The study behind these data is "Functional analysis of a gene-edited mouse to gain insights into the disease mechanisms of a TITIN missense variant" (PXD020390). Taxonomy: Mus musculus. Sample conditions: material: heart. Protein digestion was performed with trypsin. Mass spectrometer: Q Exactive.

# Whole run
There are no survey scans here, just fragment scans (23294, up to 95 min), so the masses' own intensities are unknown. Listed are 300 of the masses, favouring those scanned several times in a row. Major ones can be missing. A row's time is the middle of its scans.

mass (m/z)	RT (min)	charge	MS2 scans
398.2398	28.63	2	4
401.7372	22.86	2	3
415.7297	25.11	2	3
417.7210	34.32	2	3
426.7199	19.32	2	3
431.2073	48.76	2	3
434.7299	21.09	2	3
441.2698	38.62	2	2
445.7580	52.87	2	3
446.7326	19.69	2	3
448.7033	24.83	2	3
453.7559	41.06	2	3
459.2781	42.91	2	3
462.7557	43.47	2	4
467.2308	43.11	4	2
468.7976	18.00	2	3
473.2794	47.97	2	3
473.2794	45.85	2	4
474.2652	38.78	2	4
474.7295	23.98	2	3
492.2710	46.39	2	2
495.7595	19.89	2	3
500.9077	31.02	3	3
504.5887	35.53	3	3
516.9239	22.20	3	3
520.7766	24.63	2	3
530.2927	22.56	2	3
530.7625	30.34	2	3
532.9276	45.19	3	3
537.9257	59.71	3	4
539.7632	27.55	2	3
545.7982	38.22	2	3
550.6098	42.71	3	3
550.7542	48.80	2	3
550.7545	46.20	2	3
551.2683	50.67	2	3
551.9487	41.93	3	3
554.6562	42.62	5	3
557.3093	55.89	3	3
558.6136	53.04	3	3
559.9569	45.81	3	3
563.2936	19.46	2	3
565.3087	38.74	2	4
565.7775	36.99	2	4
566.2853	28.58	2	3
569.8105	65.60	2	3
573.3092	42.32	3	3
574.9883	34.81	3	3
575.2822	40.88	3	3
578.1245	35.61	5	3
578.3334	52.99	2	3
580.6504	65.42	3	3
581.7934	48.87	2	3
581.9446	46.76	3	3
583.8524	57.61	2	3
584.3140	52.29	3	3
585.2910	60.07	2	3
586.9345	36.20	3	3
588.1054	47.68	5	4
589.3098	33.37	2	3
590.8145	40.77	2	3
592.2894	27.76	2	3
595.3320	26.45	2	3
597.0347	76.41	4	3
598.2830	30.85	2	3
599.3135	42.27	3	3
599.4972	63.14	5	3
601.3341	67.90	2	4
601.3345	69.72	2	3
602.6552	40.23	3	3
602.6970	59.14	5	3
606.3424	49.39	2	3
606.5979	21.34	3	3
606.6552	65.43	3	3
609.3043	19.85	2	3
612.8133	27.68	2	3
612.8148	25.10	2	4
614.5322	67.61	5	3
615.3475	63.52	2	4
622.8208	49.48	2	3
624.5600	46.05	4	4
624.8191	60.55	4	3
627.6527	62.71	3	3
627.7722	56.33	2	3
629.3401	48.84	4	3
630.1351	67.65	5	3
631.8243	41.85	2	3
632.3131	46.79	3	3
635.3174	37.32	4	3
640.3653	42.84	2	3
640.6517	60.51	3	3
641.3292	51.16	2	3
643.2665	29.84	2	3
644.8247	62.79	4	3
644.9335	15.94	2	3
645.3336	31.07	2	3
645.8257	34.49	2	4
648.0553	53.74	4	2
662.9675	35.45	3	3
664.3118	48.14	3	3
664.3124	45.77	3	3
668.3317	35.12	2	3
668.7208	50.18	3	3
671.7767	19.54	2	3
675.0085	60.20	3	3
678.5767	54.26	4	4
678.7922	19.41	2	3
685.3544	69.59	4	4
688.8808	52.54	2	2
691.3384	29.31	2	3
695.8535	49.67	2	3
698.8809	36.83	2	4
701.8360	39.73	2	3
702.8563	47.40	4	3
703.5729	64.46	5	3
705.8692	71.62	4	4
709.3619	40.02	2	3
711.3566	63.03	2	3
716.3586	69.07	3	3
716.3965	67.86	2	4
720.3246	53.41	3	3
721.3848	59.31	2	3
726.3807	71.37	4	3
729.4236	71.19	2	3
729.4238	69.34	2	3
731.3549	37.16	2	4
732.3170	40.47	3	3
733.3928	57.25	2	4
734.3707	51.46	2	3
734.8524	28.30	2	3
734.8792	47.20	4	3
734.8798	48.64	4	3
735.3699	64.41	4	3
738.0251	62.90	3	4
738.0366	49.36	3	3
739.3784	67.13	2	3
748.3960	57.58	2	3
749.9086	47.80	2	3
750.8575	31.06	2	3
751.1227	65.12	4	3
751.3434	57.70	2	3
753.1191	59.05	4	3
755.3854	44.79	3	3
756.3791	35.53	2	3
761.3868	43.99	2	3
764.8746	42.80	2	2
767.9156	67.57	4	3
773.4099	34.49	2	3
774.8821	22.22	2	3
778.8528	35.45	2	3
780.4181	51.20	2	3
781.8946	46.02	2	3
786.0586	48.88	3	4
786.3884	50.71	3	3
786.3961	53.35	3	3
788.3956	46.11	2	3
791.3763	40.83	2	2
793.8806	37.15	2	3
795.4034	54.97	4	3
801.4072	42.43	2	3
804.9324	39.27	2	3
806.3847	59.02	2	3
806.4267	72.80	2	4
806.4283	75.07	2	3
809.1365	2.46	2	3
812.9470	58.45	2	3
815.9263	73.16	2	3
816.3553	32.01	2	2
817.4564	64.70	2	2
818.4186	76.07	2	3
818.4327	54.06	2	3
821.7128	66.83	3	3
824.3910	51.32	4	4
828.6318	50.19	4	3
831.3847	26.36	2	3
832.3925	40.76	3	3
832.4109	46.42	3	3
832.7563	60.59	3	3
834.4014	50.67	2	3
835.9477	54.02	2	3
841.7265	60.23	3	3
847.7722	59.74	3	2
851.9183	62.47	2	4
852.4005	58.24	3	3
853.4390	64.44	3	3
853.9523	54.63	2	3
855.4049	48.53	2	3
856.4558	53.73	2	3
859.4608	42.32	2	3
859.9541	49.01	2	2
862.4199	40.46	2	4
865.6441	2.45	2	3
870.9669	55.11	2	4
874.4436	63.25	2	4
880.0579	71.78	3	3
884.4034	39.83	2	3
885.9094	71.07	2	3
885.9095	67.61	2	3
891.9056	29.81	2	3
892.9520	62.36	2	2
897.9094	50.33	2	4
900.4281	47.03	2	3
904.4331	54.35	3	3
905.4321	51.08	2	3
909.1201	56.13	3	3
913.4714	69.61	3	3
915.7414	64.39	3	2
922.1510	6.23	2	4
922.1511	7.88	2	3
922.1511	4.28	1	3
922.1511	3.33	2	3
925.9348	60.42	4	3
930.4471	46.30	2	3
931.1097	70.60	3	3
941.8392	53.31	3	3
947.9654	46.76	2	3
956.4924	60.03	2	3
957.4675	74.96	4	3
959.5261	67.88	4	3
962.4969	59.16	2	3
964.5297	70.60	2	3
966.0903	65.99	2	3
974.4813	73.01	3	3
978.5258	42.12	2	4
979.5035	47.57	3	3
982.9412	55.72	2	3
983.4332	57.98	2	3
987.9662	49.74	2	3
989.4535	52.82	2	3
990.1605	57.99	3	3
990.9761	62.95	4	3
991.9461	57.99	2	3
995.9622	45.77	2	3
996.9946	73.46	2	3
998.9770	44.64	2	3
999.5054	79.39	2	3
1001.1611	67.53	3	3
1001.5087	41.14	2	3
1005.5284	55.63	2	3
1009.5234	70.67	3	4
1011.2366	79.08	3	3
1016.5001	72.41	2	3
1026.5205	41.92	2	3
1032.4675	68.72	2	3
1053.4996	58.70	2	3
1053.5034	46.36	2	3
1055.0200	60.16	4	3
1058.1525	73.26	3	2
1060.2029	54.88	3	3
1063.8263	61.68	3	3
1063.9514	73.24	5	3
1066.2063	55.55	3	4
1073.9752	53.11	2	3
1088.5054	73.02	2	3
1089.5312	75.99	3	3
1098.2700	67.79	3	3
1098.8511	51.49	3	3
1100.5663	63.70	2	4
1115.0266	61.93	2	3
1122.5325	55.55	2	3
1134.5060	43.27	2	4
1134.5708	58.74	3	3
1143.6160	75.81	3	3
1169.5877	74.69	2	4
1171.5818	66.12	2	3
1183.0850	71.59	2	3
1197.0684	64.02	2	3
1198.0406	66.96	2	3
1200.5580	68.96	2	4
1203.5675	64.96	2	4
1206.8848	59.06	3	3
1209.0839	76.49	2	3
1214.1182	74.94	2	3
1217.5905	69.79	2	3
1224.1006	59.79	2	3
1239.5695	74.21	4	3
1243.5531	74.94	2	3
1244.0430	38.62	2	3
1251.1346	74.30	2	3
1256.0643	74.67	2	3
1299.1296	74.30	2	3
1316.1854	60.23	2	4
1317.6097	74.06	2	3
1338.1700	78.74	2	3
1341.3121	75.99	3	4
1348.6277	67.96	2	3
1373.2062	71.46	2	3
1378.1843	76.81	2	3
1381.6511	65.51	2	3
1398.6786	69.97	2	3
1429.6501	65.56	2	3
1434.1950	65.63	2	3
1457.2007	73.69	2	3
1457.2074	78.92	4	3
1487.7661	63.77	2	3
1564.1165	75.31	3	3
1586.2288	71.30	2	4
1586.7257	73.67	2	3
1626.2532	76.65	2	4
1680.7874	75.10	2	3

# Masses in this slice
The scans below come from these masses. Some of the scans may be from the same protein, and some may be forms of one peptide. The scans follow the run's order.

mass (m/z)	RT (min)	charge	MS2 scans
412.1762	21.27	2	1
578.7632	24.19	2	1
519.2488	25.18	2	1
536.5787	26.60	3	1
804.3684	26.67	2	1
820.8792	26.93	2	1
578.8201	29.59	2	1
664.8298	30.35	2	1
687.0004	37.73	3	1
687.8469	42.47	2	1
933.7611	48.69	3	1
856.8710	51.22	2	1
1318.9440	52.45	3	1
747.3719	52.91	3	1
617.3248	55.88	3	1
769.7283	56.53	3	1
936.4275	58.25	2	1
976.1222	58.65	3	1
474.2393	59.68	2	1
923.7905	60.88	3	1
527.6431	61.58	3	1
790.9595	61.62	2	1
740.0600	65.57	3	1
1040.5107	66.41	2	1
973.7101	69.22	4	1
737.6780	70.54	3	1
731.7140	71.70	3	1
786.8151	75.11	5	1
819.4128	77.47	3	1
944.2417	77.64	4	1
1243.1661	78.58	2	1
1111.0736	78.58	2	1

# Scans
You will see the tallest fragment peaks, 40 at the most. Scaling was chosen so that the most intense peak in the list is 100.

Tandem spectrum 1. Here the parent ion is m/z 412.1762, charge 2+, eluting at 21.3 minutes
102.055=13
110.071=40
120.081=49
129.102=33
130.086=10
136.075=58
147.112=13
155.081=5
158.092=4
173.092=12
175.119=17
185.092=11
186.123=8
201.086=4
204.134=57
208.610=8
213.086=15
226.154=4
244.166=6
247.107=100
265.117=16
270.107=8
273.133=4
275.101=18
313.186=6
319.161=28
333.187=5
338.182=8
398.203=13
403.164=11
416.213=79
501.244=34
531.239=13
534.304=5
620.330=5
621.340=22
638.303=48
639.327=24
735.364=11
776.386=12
Top candidate: EYDPDGK
Confidence: 99%
Competing matches: -
From: Ryanodine receptor 2 (Ryr2, E9Q401) (or a close relative)
Identified fragments:
a1	102.055
y1-H2O	129.102
y1-NH3	130.086
immonium Y	136.075
y1	147.112
internal DP-CO	185.092
y2-H2O	186.123
y2	204.134
y4^2+	208.610
internal DP	213.086
a2	265.117
internal PDG	270.107
b2-H2O	275.101
y3	319.161
y4-H2O	398.203
y4	416.213
y5	531.239

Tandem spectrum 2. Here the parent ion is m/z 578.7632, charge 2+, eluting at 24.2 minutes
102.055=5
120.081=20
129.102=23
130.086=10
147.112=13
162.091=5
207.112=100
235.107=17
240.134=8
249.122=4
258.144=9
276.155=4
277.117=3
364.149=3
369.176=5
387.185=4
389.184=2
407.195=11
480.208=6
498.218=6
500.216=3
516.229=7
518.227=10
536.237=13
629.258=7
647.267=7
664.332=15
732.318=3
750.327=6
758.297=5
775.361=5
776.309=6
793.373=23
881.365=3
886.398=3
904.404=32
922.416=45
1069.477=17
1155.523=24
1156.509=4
Top candidate: SFEEKEMEK
Confidence: 99%
Competing matches: -
From: Ryanodine receptor 2 (Ryr2, E9Q401) (or a close relative)
Identified fragments:
immonium E	102.055
immonium F	120.081
y1-H2O	129.102
y1-NH3	130.086
y1	147.112
a2	207.112
b2	235.107
internal FE-CO	249.122
y2-H2O	258.144
y2	276.155
internal FE	277.117
b3	364.149
internal EEK-H2O	369.176
internal EEK	387.185
y3-H2O	389.184
y3	407.195
internal EEKE	516.229
y4-H2O	518.227
y4	536.237
y5	664.332
b6-H2O	732.318
b6	750.327
y6-H2O	775.361
y6	793.373
b7	881.365
y7-H2O	904.404
y7	922.416
y8	1069.477
p	1156.509

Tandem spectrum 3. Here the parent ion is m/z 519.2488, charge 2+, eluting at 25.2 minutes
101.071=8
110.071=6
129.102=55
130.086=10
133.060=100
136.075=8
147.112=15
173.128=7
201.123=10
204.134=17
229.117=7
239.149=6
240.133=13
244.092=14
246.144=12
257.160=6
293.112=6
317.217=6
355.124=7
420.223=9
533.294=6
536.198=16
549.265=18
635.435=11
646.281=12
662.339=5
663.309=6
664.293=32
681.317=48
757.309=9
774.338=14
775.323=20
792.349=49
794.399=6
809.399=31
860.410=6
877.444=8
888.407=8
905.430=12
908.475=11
Top candidate: KQYEDQLN
Confidence: 99%
Competing matches: -
From: Ryanodine receptor 2 (Ryr2, E9Q401)
Identified fragments:
immonium Q	101.071
y1	133.060
immonium Y	136.075
y2-NH3	229.117
b2-H2O	239.149
b2-NH3	240.133
internal DQ	244.092
y2	246.144
b2	257.160
internal YE	293.112
b3	420.223
internal QYED	536.198
b4	549.265
b5-H2O	646.281
b5	664.293
b6-H2O	774.338
b6-NH3	775.323
b6	792.349
a7	877.444
b7-NH3	888.407
b7	905.430

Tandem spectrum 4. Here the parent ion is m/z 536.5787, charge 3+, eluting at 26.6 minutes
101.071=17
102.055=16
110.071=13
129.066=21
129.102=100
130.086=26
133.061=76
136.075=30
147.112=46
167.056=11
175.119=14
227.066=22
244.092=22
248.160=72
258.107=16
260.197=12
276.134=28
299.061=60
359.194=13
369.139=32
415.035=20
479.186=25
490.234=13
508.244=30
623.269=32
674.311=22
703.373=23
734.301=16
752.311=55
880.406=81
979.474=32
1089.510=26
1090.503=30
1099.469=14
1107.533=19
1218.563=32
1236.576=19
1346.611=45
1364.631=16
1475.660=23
Top candidate: DQQEQVKEDMETK
Confidence: 99%
Competing matches: -
From: Ryanodine receptor 2 (Ryr2, E9Q401) (or a close relative)
Identified fragments:
immonium Q	101.071
immonium E	102.055
y1-H2O	129.102
y1-NH3	130.086
y1	147.112
b2-NH3	227.066
b2	244.092
y2	248.160
internal QE	258.107
y3-H2O	359.194
y4-H2O	490.234
y4	508.244
y5	623.269
y11-NH3^2+	674.311
y6-H2O	734.301
y6	752.311
y7	880.406
y8	979.474
y9-NH3	1090.503
y9	1107.533
y10-H2O	1218.563
y10	1236.576
y11-H2O	1346.611
y11	1364.631
y12-NH3	1475.660

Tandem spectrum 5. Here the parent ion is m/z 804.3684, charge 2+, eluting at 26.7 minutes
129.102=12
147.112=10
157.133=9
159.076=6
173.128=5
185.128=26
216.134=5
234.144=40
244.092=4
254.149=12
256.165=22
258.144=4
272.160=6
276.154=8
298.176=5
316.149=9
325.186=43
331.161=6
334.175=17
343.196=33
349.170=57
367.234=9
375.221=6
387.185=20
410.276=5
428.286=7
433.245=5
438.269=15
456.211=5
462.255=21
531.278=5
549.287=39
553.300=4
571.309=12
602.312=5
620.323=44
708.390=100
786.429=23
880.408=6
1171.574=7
Same neutral mass as scan 4, in a different charge state and at about the same time. Recurring here: that scan's b2, y1 and y7.
Top candidate: DQQEQVKEDMETK
Confidence: 85%
Competing matches: -
From: Ryanodine receptor 2 (Ryr2, E9Q401) (or a close relative)
Identified fragments:
y1-H2O	129.102
y1	147.112
b2	244.092
y7	880.408

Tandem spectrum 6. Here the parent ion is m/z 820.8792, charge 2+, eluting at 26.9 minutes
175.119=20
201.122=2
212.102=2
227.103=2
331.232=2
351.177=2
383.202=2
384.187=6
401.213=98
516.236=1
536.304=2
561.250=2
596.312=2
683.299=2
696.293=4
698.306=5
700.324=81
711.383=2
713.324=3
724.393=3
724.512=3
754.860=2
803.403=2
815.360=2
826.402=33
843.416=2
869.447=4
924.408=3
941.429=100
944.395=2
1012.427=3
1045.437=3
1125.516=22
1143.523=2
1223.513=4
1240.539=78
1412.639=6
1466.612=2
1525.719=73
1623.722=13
Top candidate: DLPNRTEDPSDPER
Confidence: 99%
Competing matches: -
From: Ryanodine receptor 2 (Ryr2, E9Q401)
Identified fragments:
y1	175.119
a2	201.122
internal PN	212.102
internal PE	227.103
y3-H2O	383.202
y3-NH3	384.187
y3	401.213
y4	516.236
b5	596.312
y6-NH3	683.299
y12-NH3^2+	698.306
y6	700.324
internal PNRTED	713.324
y13-NH3^2+	754.860
y7	815.360
b7	826.402
b8-NH3	924.408
b8	941.429
y8	944.395
y9	1045.437
b10	1125.516
b11-NH3	1223.513
b11	1240.539
y12	1412.639
y13	1525.719

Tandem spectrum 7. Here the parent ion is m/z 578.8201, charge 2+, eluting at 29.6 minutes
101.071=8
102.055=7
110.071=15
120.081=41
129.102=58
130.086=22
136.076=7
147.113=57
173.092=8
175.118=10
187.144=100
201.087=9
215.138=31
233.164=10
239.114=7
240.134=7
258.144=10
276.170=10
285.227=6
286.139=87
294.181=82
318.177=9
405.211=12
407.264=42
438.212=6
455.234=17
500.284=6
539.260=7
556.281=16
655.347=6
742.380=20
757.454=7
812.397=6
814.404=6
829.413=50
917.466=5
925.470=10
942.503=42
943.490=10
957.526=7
Top candidate: TILSSVTHNGK
Confidence: 99%
Competing matches: -
From: Ryanodine receptor 2 (Ryr2, E9Q401) (or a close relative)
Identified fragments:
immonium H	110.071
y1-H2O	129.102
y1-NH3	130.086
y1	147.113
a2	187.144
b2	215.138
internal TH	239.114
y3	318.177
y4-NH3	438.212
y4	455.234
y5-NH3	539.260
y5	556.281
y6	655.347
y7	742.380
y8	829.413
y9-NH3	925.470
y9	942.503

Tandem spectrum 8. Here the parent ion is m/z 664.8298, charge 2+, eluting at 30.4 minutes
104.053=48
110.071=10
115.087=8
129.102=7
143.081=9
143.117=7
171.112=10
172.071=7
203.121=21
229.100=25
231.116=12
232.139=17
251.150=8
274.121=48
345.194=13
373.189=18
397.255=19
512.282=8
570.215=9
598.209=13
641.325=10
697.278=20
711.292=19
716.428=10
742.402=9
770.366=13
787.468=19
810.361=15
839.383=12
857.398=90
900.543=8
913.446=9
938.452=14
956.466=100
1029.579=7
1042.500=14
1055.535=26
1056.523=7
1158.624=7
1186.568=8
Top candidate: AAMVVSEEDHLK
Confidence: 99%
Competing matches: -
From: Ryanodine receptor 2 (Ryr2, E9Q401)
Identified fragments:
immonium M	104.053
immonium H	110.071
a2	115.087
y1-H2O	129.102
b2	143.081
internal MV-CO	203.121
internal MV	231.116
internal HL	251.150
b3	274.121
a4	345.194
b4	373.189
y3	397.255
y4	512.282
y5	641.325
y6	770.366
y7-H2O	839.383
y7	857.398
y8-H2O	938.452
y8	956.466
y9	1055.535
y10	1186.568

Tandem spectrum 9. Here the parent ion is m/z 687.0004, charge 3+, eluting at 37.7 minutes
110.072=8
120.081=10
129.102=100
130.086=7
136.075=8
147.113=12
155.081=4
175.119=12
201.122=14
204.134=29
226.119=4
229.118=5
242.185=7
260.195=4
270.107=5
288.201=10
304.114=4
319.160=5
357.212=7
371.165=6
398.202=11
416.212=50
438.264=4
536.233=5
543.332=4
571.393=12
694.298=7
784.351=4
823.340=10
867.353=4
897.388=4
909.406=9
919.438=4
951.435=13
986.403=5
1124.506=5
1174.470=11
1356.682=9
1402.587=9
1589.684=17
Compared with scan 1, this peptide measures about 1235.64 Da heavier. Recurring here: that scan's y1, y2, y3 and y4.
Top candidate: LKDLTSSDTFKEYDPDGK
Confidence: 99%
Competing matches: -
From: Ryanodine receptor 2 (Ryr2, E9Q401) (or a close relative)
Identified fragments:
immonium F	120.081
y1-H2O	129.102
y1-NH3	130.086
immonium Y	136.075
y1	147.113
internal DL-CO	201.122
y2	204.134
internal DL	229.118
b2	242.185
internal PDG	270.107
internal SDT	304.114
y3	319.160
b3	357.212
y4-H2O	398.202
y4	416.212
internal KEYD	536.233
y6	694.298
y7	823.340
y16^2+	909.406
b16-H2O^2+	919.438
y8	951.435
y14	1589.684

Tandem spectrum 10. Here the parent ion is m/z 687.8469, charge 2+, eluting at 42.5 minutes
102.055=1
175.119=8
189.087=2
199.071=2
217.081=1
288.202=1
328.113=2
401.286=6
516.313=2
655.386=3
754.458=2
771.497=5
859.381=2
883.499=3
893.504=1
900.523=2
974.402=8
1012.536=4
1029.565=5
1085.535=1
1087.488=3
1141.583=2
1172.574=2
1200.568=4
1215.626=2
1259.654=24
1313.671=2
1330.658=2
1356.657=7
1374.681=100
Top candidate: DTEEEVRDIIR
Confidence: 99%
Competing matches: -
From: Ryanodine receptor 2 (Ryr2, E9Q401)
Identified fragments:
immonium E	102.055
y1	175.119
a2	189.087
b2-H2O	199.071
b2	217.081
y2	288.202
b3-H2O	328.113
y3	401.286
y4	516.313
y5-NH3	655.386
y6-NH3	754.458
b7	859.381
y7-NH3	883.499
y7	900.523
b8	974.402
y8-NH3	1012.536
y8	1029.565
b9	1087.488
y9-NH3	1141.583
a10	1172.574
b10	1200.568
y10	1259.654
p	1374.681

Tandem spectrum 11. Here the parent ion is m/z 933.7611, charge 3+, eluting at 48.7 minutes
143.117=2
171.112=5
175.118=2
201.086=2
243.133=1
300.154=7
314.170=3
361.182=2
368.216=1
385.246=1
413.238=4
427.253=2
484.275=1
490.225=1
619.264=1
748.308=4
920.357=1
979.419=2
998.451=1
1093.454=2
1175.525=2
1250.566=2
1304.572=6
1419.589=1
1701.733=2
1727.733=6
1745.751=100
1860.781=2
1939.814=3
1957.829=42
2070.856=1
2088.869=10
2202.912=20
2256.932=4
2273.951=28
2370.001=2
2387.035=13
Top candidate: VAELLANMPDPTQDEVRGDEEEGER
Confidence: 99%
Competing matches: -
From: Ryanodine receptor 2 (Ryr2, E9Q401)
Identified fragments:
a2	143.117
b2	171.112
y1	175.118
internal AE	201.086
internal EL	243.133
b3	300.154
internal AEL	314.170
y3	361.182
a4	385.246
b4	413.238
internal AELL	427.253
y4	490.225
y5	619.264
y6	748.308
y8	920.357
y17^2+	979.419
y19-NH3^2+	1093.454
y10	1175.525
y22^2+	1250.566
y11	1304.572
y12	1419.589
y15-H2O	1727.733
y15	1745.751
y16	1860.781
y17-H2O	1939.814
y17	1957.829
y18-H2O	2070.856
y18	2088.869
y19	2202.912
y20-NH3	2256.932
y20	2273.951
y21-NH3	2370.001
y21	2387.035

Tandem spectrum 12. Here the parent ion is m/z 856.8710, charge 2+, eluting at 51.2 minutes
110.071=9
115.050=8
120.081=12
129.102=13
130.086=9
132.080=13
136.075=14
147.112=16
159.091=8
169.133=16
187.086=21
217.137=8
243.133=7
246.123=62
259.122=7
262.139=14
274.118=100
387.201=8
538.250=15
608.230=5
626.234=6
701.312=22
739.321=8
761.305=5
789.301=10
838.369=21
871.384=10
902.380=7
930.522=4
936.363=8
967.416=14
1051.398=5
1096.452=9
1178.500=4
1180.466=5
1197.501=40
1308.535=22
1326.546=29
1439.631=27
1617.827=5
Top candidate: SWIETEEHYFEDK
Confidence: 90%
Competing matches: -
From: Ryanodine receptor 2 (Ryr2, E9Q401)
Identified fragments:
immonium H	110.071
immonium F	120.081
y1-H2O	129.102
y1-NH3	130.086
immonium Y	136.075
y1	147.112
immonium W	159.091
internal IE	243.133
a2	246.123
y2	262.139
b2	274.118
b3	387.201
y4	538.250
y5	701.312
y6	838.369
y7	967.416
y8	1096.452
y9-NH3	1180.466
y9	1197.501
y10-H2O	1308.535
y10	1326.546
y11	1439.631

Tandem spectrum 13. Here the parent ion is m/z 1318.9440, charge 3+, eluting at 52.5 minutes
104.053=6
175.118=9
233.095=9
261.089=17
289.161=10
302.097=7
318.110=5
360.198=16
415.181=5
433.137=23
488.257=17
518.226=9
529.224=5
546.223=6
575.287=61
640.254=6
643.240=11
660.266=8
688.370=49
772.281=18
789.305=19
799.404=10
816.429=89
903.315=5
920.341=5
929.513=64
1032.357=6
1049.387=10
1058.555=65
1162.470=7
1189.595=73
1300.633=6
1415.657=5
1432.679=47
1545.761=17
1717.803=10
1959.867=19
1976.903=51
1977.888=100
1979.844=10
Top candidate: unidentified

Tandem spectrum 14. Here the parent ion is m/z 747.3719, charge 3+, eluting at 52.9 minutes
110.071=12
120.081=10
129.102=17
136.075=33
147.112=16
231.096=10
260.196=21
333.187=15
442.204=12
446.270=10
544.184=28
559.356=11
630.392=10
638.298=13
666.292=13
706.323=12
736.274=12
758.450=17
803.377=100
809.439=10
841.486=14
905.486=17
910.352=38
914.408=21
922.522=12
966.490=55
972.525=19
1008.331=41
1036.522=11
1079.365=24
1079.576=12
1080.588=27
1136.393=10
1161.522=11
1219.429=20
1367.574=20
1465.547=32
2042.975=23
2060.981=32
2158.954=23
Top candidate: KLEFDGLYITEQPSEDDIK
Confidence: 90%
Competing matches: -
From: Ryanodine receptor 2 (Ryr2, E9Q401) (or a close relative)
Identified fragments:
immonium F	120.081
y1-H2O	129.102
immonium Y	136.075
y1	147.112
y2	260.196
internal PSEDD	544.184
y6	706.323
y7	803.377
y8-NH3	914.408
b8	966.490
b9	1079.576
y10	1161.522

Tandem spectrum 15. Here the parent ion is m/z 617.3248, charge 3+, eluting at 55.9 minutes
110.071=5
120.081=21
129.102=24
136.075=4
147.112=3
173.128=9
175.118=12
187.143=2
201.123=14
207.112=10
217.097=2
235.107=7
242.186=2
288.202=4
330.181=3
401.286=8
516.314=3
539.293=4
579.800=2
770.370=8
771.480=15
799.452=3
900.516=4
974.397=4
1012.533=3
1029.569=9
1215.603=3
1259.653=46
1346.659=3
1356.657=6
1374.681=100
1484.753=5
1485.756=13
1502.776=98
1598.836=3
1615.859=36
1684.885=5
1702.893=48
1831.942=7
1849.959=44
Compared with scan 10, this peptide measures about 475.27 Da heavier. The peaks in common include that scan's y1, y2, y3, y4, y7, y8 and y10.
Top candidate: FSLKDTEEEVRDIIR
Confidence: 99%
Competing matches: -
From: Ryanodine receptor 2 (Ryr2, E9Q401)
Identified fragments:
immonium F	120.081
internal SL-CO	173.128
y1	175.118
internal SL	201.123
a2	207.112
b2-H2O	217.097
b2	235.107
internal LK	242.186
y2	288.202
b3-H2O	330.181
y3	401.286
y4	516.314
y13^3+	539.293
y6	771.480
y7	900.516
y8-NH3	1012.533
y8	1029.569
y10	1259.653
y11	1374.681
y12-H2O	1484.753
y12-NH3	1485.756
y12	1502.776
y13-NH3	1598.836
y13	1615.859
y14-H2O	1684.885
y14	1702.893
p	1849.959

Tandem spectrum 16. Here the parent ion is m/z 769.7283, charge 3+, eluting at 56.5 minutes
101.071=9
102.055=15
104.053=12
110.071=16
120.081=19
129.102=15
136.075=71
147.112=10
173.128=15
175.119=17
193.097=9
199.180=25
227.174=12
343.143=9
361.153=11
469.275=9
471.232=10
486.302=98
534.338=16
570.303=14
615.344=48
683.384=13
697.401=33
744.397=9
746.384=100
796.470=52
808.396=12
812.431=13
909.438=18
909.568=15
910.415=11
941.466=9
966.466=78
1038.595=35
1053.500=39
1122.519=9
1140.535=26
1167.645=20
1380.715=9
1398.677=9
Top candidate: IIAVHYVLEESSGYMEPTLR
Confidence: 99%
Competing matches: -
From: Ryanodine receptor 2 (Ryr2, E9Q401)
Identified fragments:
immonium E	102.055
immonium M	104.053
immonium H	110.071
immonium Y	136.075
y1	175.119
a2	199.180
b2	227.174
y4-NH3	469.275
internal AVHY	471.232
y4	486.302
b5	534.338
y5	615.344
b6	697.401
y6	746.384
b7	796.470
y8	966.466
b9	1038.595
y9	1053.500
y10-H2O	1122.519
y10	1140.535
b10	1167.645
b13-H2O	1380.715

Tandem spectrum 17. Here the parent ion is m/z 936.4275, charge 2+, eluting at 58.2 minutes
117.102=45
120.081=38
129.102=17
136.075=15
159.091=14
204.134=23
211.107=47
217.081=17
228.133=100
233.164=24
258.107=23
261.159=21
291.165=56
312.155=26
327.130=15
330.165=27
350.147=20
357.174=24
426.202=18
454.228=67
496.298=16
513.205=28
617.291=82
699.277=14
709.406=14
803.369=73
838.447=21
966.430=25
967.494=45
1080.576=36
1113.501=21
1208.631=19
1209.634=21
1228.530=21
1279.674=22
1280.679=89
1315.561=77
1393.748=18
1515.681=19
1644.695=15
Top candidate: VQESISDFYWYYSGK
Confidence: 99%
Competing matches: -
From: Ryanodine receptor 2 (Ryr2, E9Q401)
Identified fragments:
immonium F	120.081
y1-H2O	129.102
immonium Y	136.075
immonium W	159.091
y2	204.134
b2-NH3	211.107
internal ES	217.081
b2	228.133
internal QE	258.107
y3	291.165
internal ESI-H2O	312.155
internal ESI	330.165
internal YW	350.147
b3	357.174
b4-H2O	426.202
y4	454.228
y5	617.291
y6	803.369
y7	966.430
y8	1113.501
y9	1228.530
y10	1315.561
y12	1515.681
Probably mixed in: FLSELAQLEENVHLAR, 2+, precursor 935.00. Ions: b2 261.159, y4 496.298, y6 709.406, y7 838.447, y8 967.494, y9 1080.576, y10 1208.631, y11 1279.674

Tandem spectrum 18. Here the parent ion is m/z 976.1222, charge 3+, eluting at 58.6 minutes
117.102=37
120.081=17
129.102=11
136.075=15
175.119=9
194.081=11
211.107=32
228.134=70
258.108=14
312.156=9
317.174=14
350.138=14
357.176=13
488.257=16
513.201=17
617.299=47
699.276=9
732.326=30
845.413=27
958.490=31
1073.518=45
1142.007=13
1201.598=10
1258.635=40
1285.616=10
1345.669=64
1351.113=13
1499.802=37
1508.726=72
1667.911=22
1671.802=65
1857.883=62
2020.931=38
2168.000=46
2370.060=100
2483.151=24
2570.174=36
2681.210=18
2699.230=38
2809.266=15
Against scan 17, this peptide measures about 1054.50 Da heavier. The peaks in common include that scan's b2 and b3. Shifted by that mass: scan 17's y2 to 1258.635 (y11 here), y3 to 1345.669 (y12 here), y4 to 1508.726 (y13 here), y5 to 1671.802 (y14 here), y6 to 1857.883 (y15 here).
Top candidate: VQESISDFYWYYSGKDIIDEQGQR
Confidence: 99%
Competing matches: -
From: Ryanodine receptor 2 (Ryr2, E9Q401)
Identified fragments:
immonium F	120.081
immonium Y	136.075
y1	175.119
b2-NH3	211.107
b2	228.134
internal QE	258.108
b3	357.176
y4	488.257
y5	617.299
y6	732.326
y7	845.413
y8	958.490
y9	1073.518
y18^2+	1142.007
y11	1258.635
y12	1345.669
y13	1508.726
y14	1671.802
y15	1857.883
y16	2020.931
y17	2168.000
y19	2370.060
y20	2483.151
y21	2570.174
y22-H2O	2681.210
y22	2699.230
y23-H2O	2809.266

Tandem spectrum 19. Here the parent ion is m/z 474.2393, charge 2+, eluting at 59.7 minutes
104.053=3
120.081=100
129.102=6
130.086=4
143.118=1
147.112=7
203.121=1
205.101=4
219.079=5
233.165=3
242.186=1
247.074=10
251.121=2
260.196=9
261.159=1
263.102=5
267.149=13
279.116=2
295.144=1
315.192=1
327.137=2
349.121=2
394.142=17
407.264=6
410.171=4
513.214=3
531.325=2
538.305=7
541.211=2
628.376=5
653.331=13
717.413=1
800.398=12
Top candidate: FFDMFLK
Confidence: 99%
Competing matches: -
From: Ryanodine receptor 2 (Ryr2, E9Q401) (or a close relative)
Identified fragments:
immonium M	104.053
immonium F	120.081
y1-H2O	129.102
y1-NH3	130.086
y1	147.112
internal DM-CO	219.079
internal FL-CO	233.165
y2-H2O	242.186
internal DM	247.074
internal MF-CO	251.121
y2	260.196
internal FL	261.159
internal FD	263.102
a2	267.149
internal MF	279.116
b2	295.144
internal FDM	394.142
y3	407.264
b3	410.171
a4	513.214
y4	538.305
b4	541.211
y5	653.331
y6	800.398

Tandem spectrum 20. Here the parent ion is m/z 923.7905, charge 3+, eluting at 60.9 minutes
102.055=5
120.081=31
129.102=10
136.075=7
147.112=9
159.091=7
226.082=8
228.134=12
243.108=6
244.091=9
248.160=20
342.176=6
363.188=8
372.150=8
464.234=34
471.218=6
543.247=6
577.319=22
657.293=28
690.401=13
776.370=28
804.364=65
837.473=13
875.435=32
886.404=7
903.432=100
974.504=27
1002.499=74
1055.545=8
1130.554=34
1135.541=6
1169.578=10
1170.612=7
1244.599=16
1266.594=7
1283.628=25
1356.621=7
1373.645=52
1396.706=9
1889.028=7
Top candidate: REEQNFVVQNEINNMSFLITDTK
Confidence: 99%
Competing matches: -
From: Ryanodine receptor 2 (Ryr2, E9Q401)
Identified fragments:
immonium E	102.055
immonium F	120.081
y1-H2O	129.102
y1	147.112
internal NE-H2O	226.082
internal VQ	228.134
internal QN	243.108
internal NE	244.091
y2	248.160
internal VQN	342.176
y3	363.188
internal EQN	372.150
y4	464.234
internal VQNE	471.218
b4	543.247
y5	577.319
b5	657.293
y6	690.401
a6	776.370
b6	804.364
y7	837.473
y15-H2O^2+	875.435
b7-NH3	886.404
b7	903.432
y17-H2O^2+	974.504
b8	1002.499
y9	1055.545
b9	1130.554
y10	1169.578
b10	1244.599
y11-NH3	1266.594
y11	1283.628
b11-NH3	1356.621
b11	1373.645
y12	1396.706

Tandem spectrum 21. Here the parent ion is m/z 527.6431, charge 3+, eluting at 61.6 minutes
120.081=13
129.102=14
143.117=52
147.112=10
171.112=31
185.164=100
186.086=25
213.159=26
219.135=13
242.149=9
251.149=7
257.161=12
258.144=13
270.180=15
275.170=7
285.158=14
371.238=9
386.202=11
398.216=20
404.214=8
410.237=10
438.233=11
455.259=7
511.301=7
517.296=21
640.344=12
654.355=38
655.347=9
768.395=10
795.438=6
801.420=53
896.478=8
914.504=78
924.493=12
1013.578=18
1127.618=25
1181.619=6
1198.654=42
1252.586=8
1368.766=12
Top candidate: VLGIANVLFHLEQK
Confidence: 99%
Competing matches: -
From: Ryanodine receptor 2 (Ryr2, E9Q401)
Identified fragments:
immonium F	120.081
y1-H2O	129.102
internal LG-CO	143.117
y1	147.112
internal LG	171.112
a2	185.164
internal AN	186.086
b2	213.159
internal GIA	242.149
internal HL	251.149
y2-H2O	257.161
y2-NH3	258.144
b3	270.180
y2	275.170
y3-H2O	386.202
internal LFH	398.216
y3	404.214
internal LFHL	511.301
y4	517.296
y5	654.355
y6	801.420
y7	914.504
y8	1013.578
y9	1127.618
y10-NH3	1181.619
y10	1198.654
y12	1368.766

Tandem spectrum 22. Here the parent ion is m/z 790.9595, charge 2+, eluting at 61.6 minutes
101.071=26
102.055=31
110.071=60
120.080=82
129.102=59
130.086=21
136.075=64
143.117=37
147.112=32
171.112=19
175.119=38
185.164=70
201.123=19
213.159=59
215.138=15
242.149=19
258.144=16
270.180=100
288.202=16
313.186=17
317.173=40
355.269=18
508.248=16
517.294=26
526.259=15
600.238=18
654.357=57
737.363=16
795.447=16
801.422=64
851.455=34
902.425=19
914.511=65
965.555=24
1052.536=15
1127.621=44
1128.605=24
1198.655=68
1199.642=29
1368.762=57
The same neutral mass as scan 21, in a different charge state and at about the same time. Shared peaks include scan 21's y1, y4, y5, y6, y7, y9, y10 and y12.
Top candidate: VLGIANVLFHLEQK
Confidence: 99%
Competing matches: -
From: Ryanodine receptor 2 (Ryr2, E9Q401)
Identified fragments:
immonium Q	101.071
immonium E	102.055
immonium H	110.071
immonium F	120.080
y1-H2O	129.102
y1-NH3	130.086
internal LG-CO	143.117
y1	147.112
internal LG	171.112
a2	185.164
b2	213.159
internal GIA	242.149
y2-NH3	258.144
b3	270.180
internal HLEQ	508.248
y4	517.294
y5	654.357
y6	801.422
y7	914.511
y9	1127.621
y10	1198.655
y12	1368.762

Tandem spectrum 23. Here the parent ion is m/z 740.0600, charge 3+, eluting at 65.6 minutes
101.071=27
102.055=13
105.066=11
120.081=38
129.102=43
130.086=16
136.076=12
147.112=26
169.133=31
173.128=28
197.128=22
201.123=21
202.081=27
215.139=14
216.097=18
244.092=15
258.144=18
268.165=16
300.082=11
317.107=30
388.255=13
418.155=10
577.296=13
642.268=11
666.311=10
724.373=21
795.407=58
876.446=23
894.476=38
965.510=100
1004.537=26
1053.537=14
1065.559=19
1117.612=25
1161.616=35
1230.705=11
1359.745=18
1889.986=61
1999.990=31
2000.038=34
Top candidate: LSQDSSQIELLKELMDLQK
Confidence: 99%
Competing matches: -
From: Ryanodine receptor 2 (Ryr2, E9Q401)
Identified fragments:
immonium Q	101.071
immonium E	102.055
y1-H2O	129.102
y1-NH3	130.086
y1	147.112
a2	173.128
b2	201.123
y2-NH3	258.144
y3	388.255
internal SQDS	418.155
y7	876.446
y8	1004.537
y9	1117.612
y10	1230.705
y11	1359.745
y16	1889.986
y17-H2O	2000.038

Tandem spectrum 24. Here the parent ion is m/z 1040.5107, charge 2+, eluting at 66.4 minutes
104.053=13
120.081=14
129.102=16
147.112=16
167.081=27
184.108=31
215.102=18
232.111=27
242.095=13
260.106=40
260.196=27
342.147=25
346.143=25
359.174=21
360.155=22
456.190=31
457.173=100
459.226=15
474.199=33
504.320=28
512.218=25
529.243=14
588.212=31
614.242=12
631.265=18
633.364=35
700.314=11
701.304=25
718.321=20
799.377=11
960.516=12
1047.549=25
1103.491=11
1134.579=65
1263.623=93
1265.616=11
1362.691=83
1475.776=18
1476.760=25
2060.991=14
Top candidate: QMVDMLVESSNNVEMILK
Confidence: 99%
Competing matches: -
From: Ryanodine receptor 2 (Ryr2, E9Q401)
Identified fragments:
immonium M	104.053
y1-H2O	129.102
y1	147.112
internal VD	215.102
a2	232.111
b2-H2O	242.095
b2	260.106
y2	260.196
b3-NH3	342.147
internal MVD	346.143
b3	359.174
internal DML	360.155
b4-H2O	456.190
b4-NH3	457.173
internal VDML	459.226
b4	474.199
y4	504.320
b5-NH3	588.212
y5	633.364
b6-H2O	700.314
b6-NH3	701.304
b6	718.321
b7-H2O	799.377
y8	960.516
y9	1047.549
y10	1134.579
y11	1263.623
y12	1362.691
y13	1475.776

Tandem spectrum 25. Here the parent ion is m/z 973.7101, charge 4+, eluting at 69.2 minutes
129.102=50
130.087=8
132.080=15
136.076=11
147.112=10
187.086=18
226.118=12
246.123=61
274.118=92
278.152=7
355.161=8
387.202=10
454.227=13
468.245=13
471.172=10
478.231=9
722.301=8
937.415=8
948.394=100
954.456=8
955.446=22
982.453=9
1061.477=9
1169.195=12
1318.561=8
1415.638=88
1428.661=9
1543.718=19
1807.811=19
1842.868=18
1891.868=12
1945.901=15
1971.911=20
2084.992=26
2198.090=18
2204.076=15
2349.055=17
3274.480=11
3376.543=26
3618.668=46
Against scan 12, this peptide measures about 2179.08 Da heavier. The peaks in common include that scan's b2, b3 and y1. Moved by the same mass: that scan's y9 to 3376.543 (y29 here), y11 to 3618.668 (y31 here).
Top candidate: SWIETEEHYFEDKLIEDLAKPGAELPEEDEAMK
Confidence: 99%
Competing matches: -
From: Ryanodine receptor 2 (Ryr2, E9Q401)
Identified fragments:
y1-H2O	129.102
y1-NH3	130.087
immonium Y	136.076
y1	147.112
internal PGA	226.118
a2	246.123
b2	274.118
y2	278.152
internal PGAE	355.161
b3	387.202
internal PGAEL	468.245
internal PEED	471.172
y4	478.231
y6	722.301
y8	948.394
y9	1061.477
y30^3+	1169.195
y12	1318.561
y13	1415.638
y14	1543.718
b14	1807.811
y17	1842.868
y18	1971.911
y19	2084.992
y20	2198.090
b19	2349.055
y29	3376.543
y31	3618.668

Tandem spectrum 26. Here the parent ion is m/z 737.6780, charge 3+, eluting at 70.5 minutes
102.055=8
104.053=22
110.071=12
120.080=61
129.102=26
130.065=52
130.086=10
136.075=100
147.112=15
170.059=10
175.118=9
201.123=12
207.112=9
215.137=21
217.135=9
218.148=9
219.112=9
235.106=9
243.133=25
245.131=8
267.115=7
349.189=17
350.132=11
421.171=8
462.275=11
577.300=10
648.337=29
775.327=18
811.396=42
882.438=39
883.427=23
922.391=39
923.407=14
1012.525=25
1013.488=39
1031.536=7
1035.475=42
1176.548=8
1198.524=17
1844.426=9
Top candidate: C(+57.02)KLEEDFLYMAYADIMAK
Confidence: 99%
Competing matches: -
From: Ryanodine receptor 2 (Ryr2, E9Q401)
Identified fragments:
immonium E	102.055
immonium M	104.053
immonium F	120.080
y1-H2O	129.102
y1-NH3	130.086
immonium Y	136.075
y1	147.112
y2-NH3	201.123
internal AY-CO	207.112
internal LE-CO	215.137
internal IM-CO	217.135
y2	218.148
internal AY	235.106
internal LE	243.133
internal IM	245.131
y3	349.189
internal YAD	350.132
internal AYAD	421.171
y4	462.275
y5	577.300
y6	648.337
b6	775.327
y7	811.396
y8	882.438
b7	922.391
b15-NH3^2+	923.407
y9	1013.488
b8	1035.475
y10	1176.548
b9	1198.524

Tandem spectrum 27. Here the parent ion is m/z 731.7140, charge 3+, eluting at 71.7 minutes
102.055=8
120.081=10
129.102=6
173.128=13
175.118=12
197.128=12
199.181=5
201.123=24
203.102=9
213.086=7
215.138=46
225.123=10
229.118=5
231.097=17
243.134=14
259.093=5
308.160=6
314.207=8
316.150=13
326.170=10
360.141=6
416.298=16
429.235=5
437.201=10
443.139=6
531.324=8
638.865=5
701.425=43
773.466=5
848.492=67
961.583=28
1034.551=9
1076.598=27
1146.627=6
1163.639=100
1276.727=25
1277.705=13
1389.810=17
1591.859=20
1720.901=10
Top candidate: ELTEESDLLSDIFGLDLKR
Confidence: 99%
Competing matches: -
From: Ryanodine receptor 2 (Ryr2, E9Q401)
Identified fragments:
a1	102.055
immonium F	120.081
internal LS-CO	173.128
y1	175.118
internal LS	201.123
internal TE-CO	203.102
internal TE-H2O	213.086
a2	215.138
b2-H2O	225.123
internal DL	229.118
internal TE	231.097
b2	243.134
internal EE	259.093
internal LLS	314.207
internal SDL	316.150
b3-H2O	326.170
internal TEE	360.141
y3	416.298
internal SDLL	429.235
y4	531.324
y11^2+	638.865
y6	701.425
y7	848.492
y8	961.583
y9	1076.598
y10-NH3	1146.627
y10	1163.639
y11	1276.727
y12	1389.810
y14	1591.859
y15	1720.901

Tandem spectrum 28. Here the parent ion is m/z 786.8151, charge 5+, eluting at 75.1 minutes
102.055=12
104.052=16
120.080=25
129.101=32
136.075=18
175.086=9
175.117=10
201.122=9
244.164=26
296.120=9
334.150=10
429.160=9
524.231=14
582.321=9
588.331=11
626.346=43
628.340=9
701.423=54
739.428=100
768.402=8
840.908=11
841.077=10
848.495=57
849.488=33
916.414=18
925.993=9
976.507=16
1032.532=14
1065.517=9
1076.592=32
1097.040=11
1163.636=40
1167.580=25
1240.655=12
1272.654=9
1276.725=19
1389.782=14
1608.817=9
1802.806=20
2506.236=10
Against scan 27, this peptide measures about 1736.92 Da heavier. Recurring here: scan 27's y1, y6, y7, y9, y10, y11 and y12.
Top candidate: KPLESALPSEDLTDLKELTEESDLLSDIFGLDLKR
Confidence: 90%
Competing matches: -
From: Ryanodine receptor 2 (Ryr2, E9Q401)
Identified fragments:
immonium E	102.055
immonium F	120.080
y1	175.117
internal LS	201.122
internal PSED	429.160
y10^2+	582.321
b6	626.346
y6	701.423
b7	739.428
y7	848.495
y18^2+	1032.532
y9	1076.592
y10	1163.636
b11	1167.580
y11	1276.725
y12	1389.782

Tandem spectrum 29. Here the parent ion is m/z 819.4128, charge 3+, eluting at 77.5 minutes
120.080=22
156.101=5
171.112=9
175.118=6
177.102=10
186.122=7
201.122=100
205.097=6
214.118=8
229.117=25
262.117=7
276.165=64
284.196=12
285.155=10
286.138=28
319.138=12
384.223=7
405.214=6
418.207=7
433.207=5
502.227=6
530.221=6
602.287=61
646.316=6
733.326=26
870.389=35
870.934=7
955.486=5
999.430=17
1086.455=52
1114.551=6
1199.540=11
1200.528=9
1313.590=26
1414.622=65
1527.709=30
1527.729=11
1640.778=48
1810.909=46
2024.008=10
Top candidate: DIGFNVAVLLTNLSEHMPNDTR
Confidence: 99%
Competing matches: -
From: Ryanodine receptor 2 (Ryr2, E9Q401)
Identified fragments:
immonium F	120.080
internal IG	171.112
y1	175.118
internal GF-CO	177.102
internal NV-CO	186.122
a2	201.122
internal GF	205.097
internal NV	214.118
b2	229.117
internal FN	262.117
y2	276.165
internal AVL	284.196
internal NVA	285.155
b3	286.138
internal GFN	319.138
internal NVAV	384.223
a4	405.214
internal GFNV	418.207
b4	433.207
b5-NH3	530.221
y5	602.287
b6	646.316
y6	733.326
y7	870.389
y17^2+	955.486
y8	999.430
y9	1086.455
y20^2+	1114.551
y10	1199.540
y11	1313.590
y12	1414.622
y13	1527.729
y14	1640.778
y16	1810.909
y18	2024.008

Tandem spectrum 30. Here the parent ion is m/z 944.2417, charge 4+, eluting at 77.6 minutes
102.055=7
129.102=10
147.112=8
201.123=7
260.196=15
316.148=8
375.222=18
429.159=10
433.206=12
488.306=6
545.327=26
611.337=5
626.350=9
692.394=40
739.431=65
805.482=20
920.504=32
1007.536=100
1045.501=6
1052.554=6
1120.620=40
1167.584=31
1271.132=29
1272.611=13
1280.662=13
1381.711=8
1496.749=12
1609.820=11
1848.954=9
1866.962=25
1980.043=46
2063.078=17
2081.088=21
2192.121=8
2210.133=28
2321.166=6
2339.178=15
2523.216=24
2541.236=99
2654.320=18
Against scan 28, this peptide measures about 156.10 Da lighter. Shared peaks include that scan's b6, b7 and b11. Moved by the same mass: scan 28's y6 to 545.327 (y5 here), y7 to 692.394 (y6 here), y9 to 920.504 (y8 here), y10 to 1007.536 (y9 here), y11 to 1120.620 (y10 here).
Top candidate: KPLESALPSEDLTDLKELTEESDLLSDIFGLDLK
Confidence: 99%
Competing matches: -
From: Ryanodine receptor 2 (Ryr2, E9Q401)
Identified fragments:
immonium E	102.055
y1-H2O	129.102
y1	147.112
internal LS	201.123
y2	260.196
internal SDL	316.148
y3	375.222
internal PSED	429.159
internal DIFG	433.206
y4	488.306
y5	545.327
internal PLESAL	611.337
b6	626.350
y6	692.394
b7	739.431
y7	805.482
y8	920.504
y9	1007.536
b10	1052.554
y10	1120.620
b11	1167.584
b23^2+	1271.132
b12	1280.662
b13	1381.711
b14	1496.749
b15	1609.820
b17-H2O	1848.954
b17	1866.962
b18	1980.043
b19-H2O	2063.078
b19	2081.088
b20-H2O	2192.121
b20	2210.133
b21-H2O	2321.166
b21	2339.178
b23-H2O	2523.216
b23	2541.236
b24	2654.320

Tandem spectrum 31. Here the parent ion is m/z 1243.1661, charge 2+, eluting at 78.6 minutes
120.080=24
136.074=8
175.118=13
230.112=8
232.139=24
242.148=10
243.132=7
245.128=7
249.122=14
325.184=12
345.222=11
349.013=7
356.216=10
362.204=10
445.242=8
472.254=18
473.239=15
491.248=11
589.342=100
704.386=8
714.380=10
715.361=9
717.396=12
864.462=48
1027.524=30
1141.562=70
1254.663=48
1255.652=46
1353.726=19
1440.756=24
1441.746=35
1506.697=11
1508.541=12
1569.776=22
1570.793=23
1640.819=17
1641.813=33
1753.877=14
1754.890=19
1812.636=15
Top candidate: LQTFLELAESVLNYFQPFLGR
Confidence: 99%
Competing matches: -
From: Ryanodine receptor 2 (Ryr2, E9Q401)
Identified fragments:
immonium F	120.080
immonium Y	136.074
y1	175.118
internal QT	230.112
y2	232.139
b2	242.148
internal LE	243.132
internal PF	245.128
internal TF	249.122
b3-H2O	325.184
y3	345.222
internal LEL	356.216
internal TFL	362.204
b4-H2O	472.254
b4-NH3	473.239
internal TFLE	491.248
y5	589.342
b6-H2O	714.380
b6-NH3	715.361
y6	717.396
y7	864.462
y8	1027.524
y9	1141.562
y10	1254.663
y11	1353.726
y12	1440.756
b13-NH3	1441.746
y13	1569.776
y13 M+1	1570.793
y14	1640.819
y14 M+1	1641.813

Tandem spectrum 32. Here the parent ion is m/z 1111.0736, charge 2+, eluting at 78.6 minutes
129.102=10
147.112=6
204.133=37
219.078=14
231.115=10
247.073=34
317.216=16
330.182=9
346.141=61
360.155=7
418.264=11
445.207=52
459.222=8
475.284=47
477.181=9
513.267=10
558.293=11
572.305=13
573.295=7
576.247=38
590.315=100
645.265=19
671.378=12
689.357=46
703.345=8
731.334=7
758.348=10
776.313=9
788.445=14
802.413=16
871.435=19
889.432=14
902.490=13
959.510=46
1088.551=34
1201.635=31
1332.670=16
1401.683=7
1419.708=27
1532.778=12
Top candidate: DMVVMLLSMLEGNVVN(+0.98)GTIGK
Confidence: 90%
Competing matches: -
From: Ryanodine receptor 2 (Ryr2, E9Q401)
Identified fragments:
y1-H2O	129.102
y1	147.112
y2	204.133
a2	219.078
internal MV	231.115
b2	247.073
y3	317.216
internal MVV	330.182
b3	346.141
y4	418.264
b4	445.207
y5	475.284
y6-H2O	572.305
b5	576.247
y6	590.315
y8	788.445
b7	802.413
b8-H2O	871.435
y9	902.490
y10	959.510
y11	1088.551
y12	1201.635
y13	1332.670
y14-H2O	1401.683
y14	1419.708
y15	1532.778

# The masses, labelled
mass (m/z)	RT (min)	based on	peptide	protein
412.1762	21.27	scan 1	EYDPDGK	Ryr2 (or a close relative)
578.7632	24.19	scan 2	SFEEKEMEK	Ryr2 (or a close relative)
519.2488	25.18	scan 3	KQYEDQLN	Ryr2
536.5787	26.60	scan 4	DQQEQVKEDMETK	Ryr2 (or a close relative)
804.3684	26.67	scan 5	DQQEQVKEDMETK	Ryr2 (or a close relative)
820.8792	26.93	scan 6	DLPNRTEDPSDPER	Ryr2
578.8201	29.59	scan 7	TILSSVTHNGK	Ryr2 (or a close relative)
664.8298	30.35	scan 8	AAMVVSEEDHLK	Ryr2
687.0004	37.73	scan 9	LKDLTSSDTFKEYDPDGK	Ryr2 (or a close relative)
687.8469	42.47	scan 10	DTEEEVRDIIR	Ryr2
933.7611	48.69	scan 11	VAELLANMPDPTQDEVRGDEEEGER	Ryr2
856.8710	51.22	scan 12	SWIETEEHYFEDK	Ryr2
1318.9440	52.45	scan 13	unknown	-
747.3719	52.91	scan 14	KLEFDGLYITEQPSEDDIK	Ryr2 (or a close relative)
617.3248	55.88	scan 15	FSLKDTEEEVRDIIR	Ryr2
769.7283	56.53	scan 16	IIAVHYVLEESSGYMEPTLR	Ryr2
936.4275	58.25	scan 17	VQESISDFYWYYSGK	Ryr2
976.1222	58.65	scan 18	VQESISDFYWYYSGKDIIDEQGQR	Ryr2
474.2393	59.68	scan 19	FFDMFLK	Ryr2 (or a close relative)
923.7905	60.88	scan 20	REEQNFVVQNEINNMSFLITDTK	Ryr2
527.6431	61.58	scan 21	VLGIANVLFHLEQK	Ryr2
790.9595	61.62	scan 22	VLGIANVLFHLEQK	Ryr2
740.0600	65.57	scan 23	LSQDSSQIELLKELMDLQK	Ryr2
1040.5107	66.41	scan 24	QMVDMLVESSNNVEMILK	Ryr2
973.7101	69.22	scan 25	SWIETEEHYFEDKLIEDLAKPGAELPEEDEAMK	Ryr2
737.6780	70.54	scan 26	C(+57.02)KLEEDFLYMAYADIMAK	Ryr2
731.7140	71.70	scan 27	ELTEESDLLSDIFGLDLKR	Ryr2
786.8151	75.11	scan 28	KPLESALPSEDLTDLKELTEESDLLSDIFGLDLKR	Ryr2
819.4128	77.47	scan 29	DIGFNVAVLLTNLSEHMPNDTR	Ryr2
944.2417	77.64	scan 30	KPLESALPSEDLTDLKELTEESDLLSDIFGLDLK	Ryr2
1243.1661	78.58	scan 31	LQTFLELAESVLNYFQPFLGR	Ryr2
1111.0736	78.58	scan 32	DMVVMLLSMLEGNVVN(+0.98)GTIGK	Ryr2

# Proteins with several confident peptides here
- Scans 1, 2, 3, 4, 5, 6, 7, 8, 9, 10, 11, 12, 14, 15, 16, 17, 18, 19, 20, 21, 22, 23, 24, 25, 26, 27, 28, 29, 30, 31 and 32: 29 peptides of Ryanodine receptor 2 (Ryr2, E9Q401). These scans cover residues 3329-3340, 3413-3435, 3495-3509, 3532-3545, 3550-3563, 3626-3658, 3679-3696, 3712-3720, 3880-3903, 3957-4039, 4092-4134, 4326-4385, 4553-4572, 4608-4626, 4754-4764, 4874-4886 and 4959-4966 of its 4966 residues. 7 of the peptides could also come from a close relative.